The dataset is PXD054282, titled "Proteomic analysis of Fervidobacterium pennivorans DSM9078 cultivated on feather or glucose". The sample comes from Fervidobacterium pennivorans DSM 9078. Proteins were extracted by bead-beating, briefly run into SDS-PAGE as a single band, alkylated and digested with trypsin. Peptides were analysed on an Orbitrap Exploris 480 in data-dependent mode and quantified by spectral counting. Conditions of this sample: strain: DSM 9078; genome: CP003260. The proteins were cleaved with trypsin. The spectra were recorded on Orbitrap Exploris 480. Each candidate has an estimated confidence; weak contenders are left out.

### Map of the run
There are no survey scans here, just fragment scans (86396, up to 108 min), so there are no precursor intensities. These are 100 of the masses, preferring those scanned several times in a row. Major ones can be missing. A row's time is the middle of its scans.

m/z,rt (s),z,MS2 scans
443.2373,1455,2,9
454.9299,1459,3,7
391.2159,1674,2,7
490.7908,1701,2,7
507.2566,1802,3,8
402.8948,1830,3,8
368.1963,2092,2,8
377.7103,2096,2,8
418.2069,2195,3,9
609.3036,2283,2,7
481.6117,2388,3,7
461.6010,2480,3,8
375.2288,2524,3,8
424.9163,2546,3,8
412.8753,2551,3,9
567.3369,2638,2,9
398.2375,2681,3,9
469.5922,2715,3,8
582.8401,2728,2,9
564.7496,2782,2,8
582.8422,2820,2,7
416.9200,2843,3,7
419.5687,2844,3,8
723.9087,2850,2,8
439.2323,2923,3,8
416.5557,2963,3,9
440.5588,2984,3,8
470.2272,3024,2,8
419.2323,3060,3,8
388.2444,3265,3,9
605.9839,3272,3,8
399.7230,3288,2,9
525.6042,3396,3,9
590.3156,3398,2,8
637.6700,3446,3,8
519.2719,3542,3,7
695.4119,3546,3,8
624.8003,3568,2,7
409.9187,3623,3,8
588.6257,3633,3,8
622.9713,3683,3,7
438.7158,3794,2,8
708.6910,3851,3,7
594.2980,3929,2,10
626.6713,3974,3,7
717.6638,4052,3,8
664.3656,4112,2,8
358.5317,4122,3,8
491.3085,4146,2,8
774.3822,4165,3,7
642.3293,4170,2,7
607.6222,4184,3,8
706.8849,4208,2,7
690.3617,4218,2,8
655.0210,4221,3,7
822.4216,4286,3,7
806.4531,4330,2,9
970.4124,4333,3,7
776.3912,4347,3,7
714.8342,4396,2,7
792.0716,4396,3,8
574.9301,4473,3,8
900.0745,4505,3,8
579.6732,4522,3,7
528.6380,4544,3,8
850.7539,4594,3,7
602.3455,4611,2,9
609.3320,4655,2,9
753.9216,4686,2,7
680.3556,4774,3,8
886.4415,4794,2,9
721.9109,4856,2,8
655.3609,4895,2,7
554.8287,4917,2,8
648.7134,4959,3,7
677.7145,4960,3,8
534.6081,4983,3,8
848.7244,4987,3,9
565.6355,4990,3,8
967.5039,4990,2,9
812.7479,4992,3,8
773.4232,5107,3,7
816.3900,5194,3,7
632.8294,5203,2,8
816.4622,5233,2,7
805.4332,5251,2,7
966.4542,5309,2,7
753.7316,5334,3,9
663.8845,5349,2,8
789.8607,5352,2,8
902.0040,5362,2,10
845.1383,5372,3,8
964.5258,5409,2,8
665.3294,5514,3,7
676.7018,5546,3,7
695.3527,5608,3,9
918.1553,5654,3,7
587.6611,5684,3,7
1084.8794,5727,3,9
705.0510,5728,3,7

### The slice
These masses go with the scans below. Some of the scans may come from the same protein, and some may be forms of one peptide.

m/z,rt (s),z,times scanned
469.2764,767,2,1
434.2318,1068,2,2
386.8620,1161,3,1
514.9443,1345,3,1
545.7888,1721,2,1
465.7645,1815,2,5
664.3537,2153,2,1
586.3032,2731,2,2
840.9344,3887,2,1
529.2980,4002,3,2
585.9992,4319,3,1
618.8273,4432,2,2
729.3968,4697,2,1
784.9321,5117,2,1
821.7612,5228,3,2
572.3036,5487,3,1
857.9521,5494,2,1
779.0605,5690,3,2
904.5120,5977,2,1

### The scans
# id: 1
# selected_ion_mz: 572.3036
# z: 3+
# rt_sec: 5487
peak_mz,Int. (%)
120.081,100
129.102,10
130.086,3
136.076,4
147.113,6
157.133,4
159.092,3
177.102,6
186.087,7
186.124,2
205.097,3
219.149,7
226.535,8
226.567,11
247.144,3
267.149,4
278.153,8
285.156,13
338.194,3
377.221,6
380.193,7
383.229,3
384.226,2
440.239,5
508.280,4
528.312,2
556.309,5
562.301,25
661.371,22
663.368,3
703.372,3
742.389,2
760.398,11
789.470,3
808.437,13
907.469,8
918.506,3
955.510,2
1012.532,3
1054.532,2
Best hit: AGKEGLFGFFVGQVMK
Confidence: high
Source protein: Aspartyl/glutamyl-tRNA(Asn/Gln) amidotransferase subunit B (gatB, H9UEJ8)
Fragment ions: 120.081 (b3-H2O²⁺), 129.102 (y1-H2O), 130.086 (y1-NH3), 147.113 (y1), 177.102 (internal-FG-CO), 186.087 (internal-GQ), 186.124 (internal-GK), 205.097 (internal-FG), 219.149 (internal-FV-CO), 247.144 (internal-FV), 278.153 (y2), 285.156 (internal-VGQ), 377.221 (y3), 384.226 (internal-VGQV), 528.312 (a6), 556.309 (b6), 562.301 (y5), 661.371 (y6), 703.372 (b7), 742.389 (b8-H2O), 760.398 (b8), 808.437 (y7), 907.469 (b9), 955.510 (y8), 1012.532 (y9), 1054.532 (b10)

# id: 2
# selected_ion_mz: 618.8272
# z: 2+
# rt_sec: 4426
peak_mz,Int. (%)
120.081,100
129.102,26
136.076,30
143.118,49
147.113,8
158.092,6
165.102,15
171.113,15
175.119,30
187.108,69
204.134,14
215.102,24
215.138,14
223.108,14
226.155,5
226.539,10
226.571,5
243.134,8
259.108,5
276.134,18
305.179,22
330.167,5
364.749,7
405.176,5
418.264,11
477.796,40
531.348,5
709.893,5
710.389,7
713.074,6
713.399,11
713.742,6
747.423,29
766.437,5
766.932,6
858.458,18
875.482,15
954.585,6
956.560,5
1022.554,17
Best hit: DVFQESLLTGK
Confidence: high
Source protein: Aspartyl/glutamyl-tRNA(Asn/Gln) amidotransferase subunit B (gatB, H9UEJ8)
Fragment ions: 120.081 (Imm-F), 129.102 (y1-H2O), 147.113 (y1), 187.108 (a2), 204.134 (y2), 215.102 (b2), 215.138 (internal-LT), 276.134 (internal-FQ), 305.179 (y3), 330.167 (internal-ESL), 405.176 (internal-FQE), 418.264 (y4), 531.348 (y5), 747.423 (y7), 858.458 (y8-NH3), 875.482 (y8), 1022.554 (y9)

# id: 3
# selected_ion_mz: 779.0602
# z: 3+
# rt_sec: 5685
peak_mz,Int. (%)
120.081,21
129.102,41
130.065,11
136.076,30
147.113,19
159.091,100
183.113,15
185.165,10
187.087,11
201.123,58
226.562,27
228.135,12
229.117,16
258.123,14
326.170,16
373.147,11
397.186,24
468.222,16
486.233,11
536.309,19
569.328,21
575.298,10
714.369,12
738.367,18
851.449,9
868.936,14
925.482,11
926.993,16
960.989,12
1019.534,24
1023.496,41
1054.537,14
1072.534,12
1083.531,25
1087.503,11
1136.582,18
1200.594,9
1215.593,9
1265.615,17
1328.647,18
Best hit: EVWALVEDKEIGDLYEEAVK
Confidence: high
Source protein: Aspartyl/glutamyl-tRNA(Asn/Gln) amidotransferase subunit B (gatB, H9UEJ8)
Fragment ions: 129.102 (y1-H2O), 136.076 (Imm-Y), 147.113 (y1), 159.091 (Imm-W), 201.123 (a2), 229.117 (b2), 258.123 (internal-WA), 397.186 (b3-H2O), 468.222 (b4-H2O), 486.233 (b4), 575.298 (y5), 738.367 (y6), 851.449 (y7), 868.936 (y15²⁺), 925.482 (y16²⁺), 960.989 (y17²⁺), 1023.496 (y9), 1136.582 (y10), 1265.615 (y11)

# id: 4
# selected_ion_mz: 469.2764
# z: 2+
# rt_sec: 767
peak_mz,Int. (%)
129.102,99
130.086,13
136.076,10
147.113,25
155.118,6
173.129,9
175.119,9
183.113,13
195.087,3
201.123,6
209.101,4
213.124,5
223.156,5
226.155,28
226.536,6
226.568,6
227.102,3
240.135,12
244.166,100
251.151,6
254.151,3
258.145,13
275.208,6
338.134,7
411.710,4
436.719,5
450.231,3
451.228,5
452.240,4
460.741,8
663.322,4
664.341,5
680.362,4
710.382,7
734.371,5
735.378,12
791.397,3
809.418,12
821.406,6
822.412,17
Best hit: KVIESHPK
Confidence: low
Source protein: Aspartyl/glutamyl-tRNA(Asn/Gln) amidotransferase subunit B (gatB, H9UEJ8), if the peptide is right
Fragment ions: 129.102 (y1-H2O), 130.086 (y1-NH3), 147.113 (y1), 226.155 (y2-H2O), 244.166 (y2), 451.228 (y4-NH3), 710.382 (y6)

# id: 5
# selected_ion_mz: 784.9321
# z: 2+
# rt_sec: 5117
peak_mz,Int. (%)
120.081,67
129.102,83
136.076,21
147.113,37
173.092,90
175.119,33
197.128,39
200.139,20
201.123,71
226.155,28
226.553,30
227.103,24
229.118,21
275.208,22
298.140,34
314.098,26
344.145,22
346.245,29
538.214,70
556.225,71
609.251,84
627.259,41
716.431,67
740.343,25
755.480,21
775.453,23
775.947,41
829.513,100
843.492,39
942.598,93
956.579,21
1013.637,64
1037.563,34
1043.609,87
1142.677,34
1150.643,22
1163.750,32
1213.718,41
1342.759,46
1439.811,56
Best hit: [Gln->pyro-Glu]-QIDDTALIEQIAKK
Confidence: high
Source protein: Aspartyl/glutamyl-tRNA(Asn/Gln) amidotransferase subunit B (gatB, H9UEJ8)
Fragment ions: 129.102 (y1-H2O), 147.113 (y1), 173.092 (internal-TA), 197.128 (a2), 200.139 (internal-AK), 201.123 (internal-ID-CO), 229.118 (internal-ID), 275.208 (y2), 344.145 (internal-IDD), 346.245 (y3), 538.214 (b5-H2O), 556.225 (b5), 609.251 (b6-H2O), 627.259 (b6), 716.431 (y6), 740.343 (b7), 829.513 (y7), 942.598 (y8), 1013.637 (y9), 1439.811 (y13-H2O)

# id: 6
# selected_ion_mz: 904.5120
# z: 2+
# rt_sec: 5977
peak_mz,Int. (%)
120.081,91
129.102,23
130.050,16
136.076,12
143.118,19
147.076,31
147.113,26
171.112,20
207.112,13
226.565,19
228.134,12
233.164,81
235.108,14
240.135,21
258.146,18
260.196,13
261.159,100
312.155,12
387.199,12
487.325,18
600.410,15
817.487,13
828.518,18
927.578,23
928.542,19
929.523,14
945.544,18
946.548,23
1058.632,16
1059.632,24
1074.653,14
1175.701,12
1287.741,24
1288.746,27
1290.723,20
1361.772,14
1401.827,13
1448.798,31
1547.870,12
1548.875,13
Best hit: LFVSADTFVEVINLIK
Confidence: high
Source protein: Aspartyl/glutamyl-tRNA(Asn/Gln) amidotransferase subunit B (gatB, H9UEJ8)
Fragment ions: 120.081 (Imm-F), 129.102 (y1-H2O), 147.113 (y1), 228.134 (internal-IN), 233.164 (a2), 240.135 (internal-VSA-H2O), 258.146 (internal-VSA), 260.196 (y2), 261.159 (b2), 487.325 (y4), 600.410 (y5), 828.518 (y7), 927.578 (y8), 1074.653 (y9), 1175.701 (y10), 1290.723 (y11), 1361.772 (y12), 1448.798 (y13), 1547.870 (y14), 1548.875 (y14 isotope)

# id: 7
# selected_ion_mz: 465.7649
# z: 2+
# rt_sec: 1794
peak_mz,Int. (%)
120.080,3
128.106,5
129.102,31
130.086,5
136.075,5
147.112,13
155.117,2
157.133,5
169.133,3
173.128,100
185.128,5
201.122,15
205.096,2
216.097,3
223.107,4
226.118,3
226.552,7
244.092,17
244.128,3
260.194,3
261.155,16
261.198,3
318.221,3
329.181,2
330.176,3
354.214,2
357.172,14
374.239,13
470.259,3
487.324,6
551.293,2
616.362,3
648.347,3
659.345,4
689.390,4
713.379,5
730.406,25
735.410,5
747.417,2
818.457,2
Best hit: TVNEILNK
Confidence: high
Source protein: Aspartyl/glutamyl-tRNA(Asn/Gln) amidotransferase subunit B (gatB, H9UEJ8)
Fragment ions: 129.102 (y1-H2O), 130.086 (y1-NH3), 147.112 (y1), 173.128 (a2), 201.122 (b2), 216.097 (internal-NE-CO), 244.092 (internal-NE), 244.128 (y2-NH3), 261.155 (y2), 357.172 (internal-NEI), 374.239 (y3), 470.259 (internal-NEIL), 487.324 (y4), 616.362 (y5), 713.379 (y6-NH3), 730.406 (y6)

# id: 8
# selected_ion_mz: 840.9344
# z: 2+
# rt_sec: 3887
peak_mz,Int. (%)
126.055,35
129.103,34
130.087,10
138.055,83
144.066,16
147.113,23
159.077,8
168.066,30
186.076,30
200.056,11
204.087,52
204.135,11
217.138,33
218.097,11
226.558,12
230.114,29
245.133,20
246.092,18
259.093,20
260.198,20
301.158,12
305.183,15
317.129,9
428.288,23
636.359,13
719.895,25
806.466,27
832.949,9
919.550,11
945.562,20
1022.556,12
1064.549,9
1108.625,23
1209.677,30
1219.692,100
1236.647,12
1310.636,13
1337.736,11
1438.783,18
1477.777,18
Against scan 2, the neutral mass is about 444.21 Da heavier. Recurring here: scan 2's y1, y2, y3 and y9.
Best hit: NMAKDVFQESLLTGK
Confidence: fairly high
Source protein: Aspartyl/glutamyl-tRNA(Asn/Gln) amidotransferase subunit B (gatB, H9UEJ8)
Fragment ions: 129.103 (y1-H2O), 130.087 (y1-NH3), 147.113 (y1), 204.135 (y2), 218.097 (a2), 246.092 (b2), 305.183 (y3), 317.129 (b3), 1022.556 (y9), 1236.647 (y11)

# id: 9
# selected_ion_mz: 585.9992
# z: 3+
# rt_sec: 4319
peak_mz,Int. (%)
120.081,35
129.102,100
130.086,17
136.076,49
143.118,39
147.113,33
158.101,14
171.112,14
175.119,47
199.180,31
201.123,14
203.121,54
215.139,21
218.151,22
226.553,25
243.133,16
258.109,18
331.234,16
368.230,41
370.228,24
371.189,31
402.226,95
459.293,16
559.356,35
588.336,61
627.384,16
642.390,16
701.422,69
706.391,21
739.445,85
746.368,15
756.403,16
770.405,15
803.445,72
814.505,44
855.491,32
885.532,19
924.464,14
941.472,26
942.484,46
Best hit: GLKQIDDTALIEQIAK
Confidence: high
Source protein: Aspartyl/glutamyl-tRNA(Asn/Gln) amidotransferase subunit B (gatB, H9UEJ8)
Fragment ions: 129.102 (y1-H2O), 130.086 (y1-NH3), 143.118 (a2), 147.113 (y1), 171.112 (b2), 201.123 (y2-NH3), 218.151 (y2), 331.234 (y3), 459.293 (y4), 588.336 (y5), 701.422 (y6), 770.405 (b7), 814.505 (y7), 885.532 (y8), 942.484 (b9)

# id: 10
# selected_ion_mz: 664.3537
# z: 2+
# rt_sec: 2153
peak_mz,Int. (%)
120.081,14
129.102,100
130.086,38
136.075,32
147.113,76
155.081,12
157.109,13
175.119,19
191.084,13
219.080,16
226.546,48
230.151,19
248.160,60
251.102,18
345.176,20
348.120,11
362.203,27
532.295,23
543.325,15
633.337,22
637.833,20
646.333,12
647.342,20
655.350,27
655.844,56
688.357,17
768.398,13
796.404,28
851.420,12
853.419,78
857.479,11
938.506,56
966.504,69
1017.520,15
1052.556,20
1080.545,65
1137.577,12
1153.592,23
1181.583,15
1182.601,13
Best hit: RFVETYGLNTK
Confidence: high
Source protein: Aspartyl/glutamyl-tRNA(Asn/Gln) amidotransferase subunit B (gatB, H9UEJ8)
Fragment ions: 120.081 (Imm-F), 129.102 (y1-H2O), 130.086 (y1-NH3), 136.075 (Imm-Y), 147.113 (y1), 230.151 (y2-H2O), 248.160 (y2), 345.176 (y3-NH3), 362.203 (y3), 633.337 (b5), 655.350 (precursor-H2O²⁺), 655.844 (precursor-NH3²⁺), 796.404 (b6), 853.419 (b7), 938.506 (a8), 966.504 (b8), 1052.556 (a9), 1080.545 (b9), 1153.592 (y10-H2O), 1181.583 (b10)

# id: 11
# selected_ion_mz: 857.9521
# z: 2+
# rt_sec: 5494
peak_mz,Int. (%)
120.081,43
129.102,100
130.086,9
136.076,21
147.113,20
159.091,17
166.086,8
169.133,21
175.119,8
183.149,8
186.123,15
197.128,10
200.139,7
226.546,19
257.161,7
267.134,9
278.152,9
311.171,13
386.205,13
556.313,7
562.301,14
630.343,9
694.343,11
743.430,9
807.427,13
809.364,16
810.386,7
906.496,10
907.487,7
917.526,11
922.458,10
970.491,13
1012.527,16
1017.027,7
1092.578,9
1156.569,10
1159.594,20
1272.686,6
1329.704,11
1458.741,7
Same neutral mass as scan 1, at another charge and at about the same time. Shared peaks include scan 1's b6, y1, y2, y5 and y9.
Best hit: AGKEGLFGFFVGQVMK
Confidence: high
Source protein: Aspartyl/glutamyl-tRNA(Asn/Gln) amidotransferase subunit B (gatB, H9UEJ8)
Fragment ions: 120.081 (Imm-F), 129.102 (y1-H2O), 130.086 (y1-NH3), 147.113 (y1), 257.161 (b3), 278.152 (y2), 386.205 (b4), 556.313 (b6), 562.301 (y5), 1012.527 (y9), 1159.594 (y10), 1272.686 (y11), 1329.704 (y12), 1458.741 (y13)

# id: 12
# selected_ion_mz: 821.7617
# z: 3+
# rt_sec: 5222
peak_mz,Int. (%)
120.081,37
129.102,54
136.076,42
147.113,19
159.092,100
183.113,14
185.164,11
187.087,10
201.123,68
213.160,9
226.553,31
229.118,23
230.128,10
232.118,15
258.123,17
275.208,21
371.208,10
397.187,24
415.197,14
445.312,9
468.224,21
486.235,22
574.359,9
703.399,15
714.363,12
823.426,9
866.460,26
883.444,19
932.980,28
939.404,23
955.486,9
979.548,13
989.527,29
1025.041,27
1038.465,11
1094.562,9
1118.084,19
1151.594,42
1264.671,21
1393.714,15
Against scan 3, the neutral mass is about 128.10 Da heavier. Shared peaks include scan 3's b2, b4 and y1. Shifted by that mass: that scan's y5 to 703.399 (y6 here), y6 to 866.460 (y7 here), y7 to 979.548 (y8 here), y9 to 1151.594 (y10 here), y10 to 1264.671 (y11 here).
Best hit: EVWALVEDKEIGDLYEEAVKK
Confidence: high
Source protein: Aspartyl/glutamyl-tRNA(Asn/Gln) amidotransferase subunit B (gatB, H9UEJ8)
Fragment ions: 129.102 (y1-H2O), 136.076 (Imm-Y), 147.113 (y1), 159.092 (Imm-W), 185.164 (internal-LV-CO), 201.123 (a2), 213.160 (internal-LV), 229.118 (b2), 230.128 (internal-WA-CO), 258.123 (internal-WA), 275.208 (y2), 371.208 (internal-WAL), 397.187 (b3-H2O), 415.197 (b3), 445.312 (y4), 468.224 (b4-H2O), 486.235 (b4), 574.359 (y5), 703.399 (y6), 866.460 (y7), 883.444 (y15²⁺), 932.980 (y16²⁺), 979.548 (y8), 989.527 (y17²⁺), 1025.041 (y18²⁺), 1118.084 (y19²⁺), 1151.594 (y10), 1264.671 (y11), 1393.714 (y12)

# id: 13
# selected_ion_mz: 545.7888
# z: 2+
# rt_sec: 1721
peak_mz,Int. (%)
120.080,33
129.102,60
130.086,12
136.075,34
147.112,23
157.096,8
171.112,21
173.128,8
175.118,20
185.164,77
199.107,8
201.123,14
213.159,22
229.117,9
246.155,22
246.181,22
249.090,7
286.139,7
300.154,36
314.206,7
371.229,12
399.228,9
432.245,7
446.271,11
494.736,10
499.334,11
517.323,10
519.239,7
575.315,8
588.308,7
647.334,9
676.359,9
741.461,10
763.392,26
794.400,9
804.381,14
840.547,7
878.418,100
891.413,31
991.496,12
Best hit: no reliable match

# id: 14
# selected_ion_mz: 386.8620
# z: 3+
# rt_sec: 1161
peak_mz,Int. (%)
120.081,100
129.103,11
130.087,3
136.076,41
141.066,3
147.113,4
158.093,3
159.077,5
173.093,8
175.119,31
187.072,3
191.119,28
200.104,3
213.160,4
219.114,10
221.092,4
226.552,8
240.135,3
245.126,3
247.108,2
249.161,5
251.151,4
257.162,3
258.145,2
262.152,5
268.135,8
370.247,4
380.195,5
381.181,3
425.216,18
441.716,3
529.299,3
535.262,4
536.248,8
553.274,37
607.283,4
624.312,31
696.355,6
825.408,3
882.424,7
Best hit: LYGEYEKEK
Confidence: high
Source protein: Aspartyl/glutamyl-tRNA(Asn/Gln) amidotransferase subunit B (gatB, H9UEJ8)
Fragment ions: 129.103 (y1-H2O), 130.087 (y1-NH3), 136.076 (Imm-Y), 147.113 (y1), 249.161 (a2), 258.145 (y2-H2O), 441.716 (y7²⁺), 696.355 (y5), 825.408 (y6), 882.424 (y7)

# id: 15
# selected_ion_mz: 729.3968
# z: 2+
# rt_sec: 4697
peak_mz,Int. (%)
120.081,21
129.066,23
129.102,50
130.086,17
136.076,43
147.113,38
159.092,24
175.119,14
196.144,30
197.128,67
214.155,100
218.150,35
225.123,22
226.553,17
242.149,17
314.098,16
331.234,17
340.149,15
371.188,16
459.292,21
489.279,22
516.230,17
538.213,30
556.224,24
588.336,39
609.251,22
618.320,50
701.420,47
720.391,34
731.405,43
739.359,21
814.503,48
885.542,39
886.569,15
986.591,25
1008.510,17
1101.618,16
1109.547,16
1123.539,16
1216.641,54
Compared with scan 9, the neutral mass is about 298.20 Da lighter. Shared peaks include that scan's y1, y2, y3, y4, y5, y6, y7 and y8.
Best hit: QIDDTALIEQIAK
Confidence: high
Source protein: Aspartyl/glutamyl-tRNA(Asn/Gln) amidotransferase subunit B (gatB, H9UEJ8)
Fragment ions: 129.102 (y1-H2O), 130.086 (y1-NH3), 147.113 (y1), 214.155 (a2), 218.150 (y2), 225.123 (b2-NH3), 242.149 (b2), 331.234 (y3), 340.149 (b3-NH3), 459.292 (y4), 556.224 (b5-NH3), 588.336 (y5), 701.420 (y6), 720.391 (precursor-H2O²⁺), 739.359 (b7-H2O), 814.503 (y7), 885.542 (y8), 986.591 (y9), 1101.618 (y10), 1109.547 (b10-H2O), 1216.641 (y11)

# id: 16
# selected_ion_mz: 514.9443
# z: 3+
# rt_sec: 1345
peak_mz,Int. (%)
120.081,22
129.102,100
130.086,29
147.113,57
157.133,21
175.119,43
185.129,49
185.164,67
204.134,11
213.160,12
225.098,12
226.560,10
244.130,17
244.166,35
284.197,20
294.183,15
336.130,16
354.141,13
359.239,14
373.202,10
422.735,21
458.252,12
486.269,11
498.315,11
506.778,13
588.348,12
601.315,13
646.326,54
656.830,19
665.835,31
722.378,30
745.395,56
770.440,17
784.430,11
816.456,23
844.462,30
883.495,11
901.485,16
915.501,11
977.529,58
Best hit: VIESHPKEVETFK
Confidence: high
Source protein: Aspartyl/glutamyl-tRNA(Asn/Gln) amidotransferase subunit B (gatB, H9UEJ8)
Fragment ions: 120.081 (Imm-F), 129.102 (y1-H2O), 130.086 (y1-NH3), 147.113 (y1), 185.164 (a2), 213.160 (b2), 294.183 (y2), 336.130 (internal-ESH-H2O), 354.141 (internal-ESH), 601.315 (y10²⁺), 656.830 (y11-H2O²⁺), 665.835 (y11²⁺), 722.378 (y12²⁺), 977.529 (y8)

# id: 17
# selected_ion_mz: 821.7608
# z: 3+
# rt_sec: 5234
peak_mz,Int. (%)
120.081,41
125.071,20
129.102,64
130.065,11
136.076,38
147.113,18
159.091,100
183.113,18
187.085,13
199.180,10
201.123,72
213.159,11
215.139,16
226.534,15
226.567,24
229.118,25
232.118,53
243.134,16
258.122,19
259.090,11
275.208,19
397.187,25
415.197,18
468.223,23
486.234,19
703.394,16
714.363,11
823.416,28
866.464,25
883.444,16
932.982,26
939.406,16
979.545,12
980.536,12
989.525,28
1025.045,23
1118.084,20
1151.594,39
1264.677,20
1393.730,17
The same precursor as scan 12 and at about the same time. The peaks in common include scan 12's y10, y11, y12, y15²⁺, y16²⁺, y17²⁺, y18²⁺ and y19²⁺.
Best hit: EVWALVEDKEIGDLYEEAVKK
Confidence: high
Source protein: Aspartyl/glutamyl-tRNA(Asn/Gln) amidotransferase subunit B (gatB, H9UEJ8)
Fragment ions: 129.102 (y1-H2O), 136.076 (Imm-Y), 147.113 (y1), 159.091 (Imm-W), 201.123 (a2), 213.159 (internal-LV), 215.139 (internal-EI-CO), 229.118 (b2), 243.134 (internal-EI), 258.122 (internal-WA), 275.208 (y2), 397.187 (b3-H2O), 415.197 (b3), 468.223 (b4-H2O), 486.234 (b4), 703.394 (y6), 866.464 (y7), 883.444 (y15²⁺), 932.982 (y16²⁺), 979.545 (y8), 989.525 (y17²⁺), 1025.045 (y18²⁺), 1118.084 (y19²⁺), 1151.594 (y10), 1264.677 (y11), 1393.730 (y12)

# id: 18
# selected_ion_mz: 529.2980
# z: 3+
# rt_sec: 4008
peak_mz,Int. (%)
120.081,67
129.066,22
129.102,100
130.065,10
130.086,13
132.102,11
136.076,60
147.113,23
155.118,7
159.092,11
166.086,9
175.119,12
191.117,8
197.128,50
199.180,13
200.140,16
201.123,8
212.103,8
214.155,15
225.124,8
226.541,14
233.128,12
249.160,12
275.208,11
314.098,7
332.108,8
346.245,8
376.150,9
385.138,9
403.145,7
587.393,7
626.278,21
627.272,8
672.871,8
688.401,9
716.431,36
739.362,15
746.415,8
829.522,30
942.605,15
Against scan 5, the neutral mass is about 17.02 Da heavier. Shared peaks include scan 5's y1, y2, y3, y6, y7 and y8.
Best hit: QIDDTALIEQIAKK
Confidence: high
Source protein: Aspartyl/glutamyl-tRNA(Asn/Gln) amidotransferase subunit B (gatB, H9UEJ8)
Fragment ions: 129.102 (y1-H2O), 130.086 (y1-NH3), 147.113 (y1), 214.155 (a2), 225.124 (b2-NH3), 275.208 (y2), 314.098 (internal-DDT-H2O), 332.108 (internal-DDT), 346.245 (y3), 403.145 (internal-DDTA), 587.393 (y5), 626.278 (b6-H2O), 672.871 (y12²⁺), 716.431 (y6), 739.362 (b7-H2O), 829.522 (y7), 942.605 (y8)

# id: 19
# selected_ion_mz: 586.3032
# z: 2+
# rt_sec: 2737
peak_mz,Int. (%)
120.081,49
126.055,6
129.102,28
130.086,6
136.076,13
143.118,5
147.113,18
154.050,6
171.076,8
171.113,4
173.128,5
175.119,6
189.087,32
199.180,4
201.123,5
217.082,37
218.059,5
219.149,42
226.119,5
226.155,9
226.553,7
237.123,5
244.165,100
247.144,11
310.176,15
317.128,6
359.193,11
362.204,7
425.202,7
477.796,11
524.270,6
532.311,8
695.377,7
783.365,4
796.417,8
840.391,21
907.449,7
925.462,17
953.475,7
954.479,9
Best hit: FVETYGLNTK
Confidence: high
Source protein: Aspartyl/glutamyl-tRNA(Asn/Gln) amidotransferase subunit B (gatB, H9UEJ8)
Fragment ions: 120.081 (Imm-F), 129.102 (y1-H2O), 130.086 (y1-NH3), 136.076 (Imm-Y), 147.113 (y1), 219.149 (a2), 247.144 (b2), 362.204 (y3), 532.311 (y5), 695.377 (y6), 796.417 (y7), 907.449 (y8-H2O), 925.462 (y8)

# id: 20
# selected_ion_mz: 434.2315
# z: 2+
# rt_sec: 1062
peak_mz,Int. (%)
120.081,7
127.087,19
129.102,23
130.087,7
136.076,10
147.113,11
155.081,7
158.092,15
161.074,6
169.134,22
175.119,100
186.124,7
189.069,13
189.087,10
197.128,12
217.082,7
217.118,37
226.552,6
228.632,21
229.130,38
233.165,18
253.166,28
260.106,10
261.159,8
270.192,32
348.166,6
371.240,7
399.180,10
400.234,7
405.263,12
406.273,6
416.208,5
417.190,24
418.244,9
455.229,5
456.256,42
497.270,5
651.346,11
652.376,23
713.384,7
Best hit: not identified

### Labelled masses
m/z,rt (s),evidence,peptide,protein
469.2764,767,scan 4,KVIESHPK (uncertain),"gatB, if the peptide is right"
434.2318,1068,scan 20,unknown,-
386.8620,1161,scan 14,LYGEYEKEK,gatB
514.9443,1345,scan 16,VIESHPKEVETFK,gatB
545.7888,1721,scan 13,unknown,-
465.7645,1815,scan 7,TVNEILNK,gatB
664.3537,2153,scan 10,RFVETYGLNTK,gatB
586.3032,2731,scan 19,FVETYGLNTK,gatB
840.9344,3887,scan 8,NMAKDVFQESLLTGK,gatB
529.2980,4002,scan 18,QIDDTALIEQIAKK,gatB
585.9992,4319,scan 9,GLKQIDDTALIEQIAK,gatB
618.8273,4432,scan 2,DVFQESLLTGK,gatB
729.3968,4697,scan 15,QIDDTALIEQIAK,gatB
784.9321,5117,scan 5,[Gln->pyro-Glu]-QIDDTALIEQIAKK,gatB
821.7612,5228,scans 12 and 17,EVWALVEDKEIGDLYEEAVKK,gatB
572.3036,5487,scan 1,AGKEGLFGFFVGQVMK,gatB
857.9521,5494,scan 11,AGKEGLFGFFVGQVMK,gatB
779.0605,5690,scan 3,EVWALVEDKEIGDLYEEAVK,gatB
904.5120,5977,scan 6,LFVSADTFVEVINLIK,gatB

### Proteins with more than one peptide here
- Scans 1, 2, 3, 5, 6, 7, 8, 9, 10, 11, 12, 14, 15, 16, 17, 18 and 19: 14 peptides of Aspartyl/glutamyl-tRNA(Asn/Gln) amidotransferase subunit B (gatB, H9UEJ8). These scans cover residues 309-340, 358-382, 389-403, 413-458 and 468-475 of its 479 residues. Scan 4 may belong here too.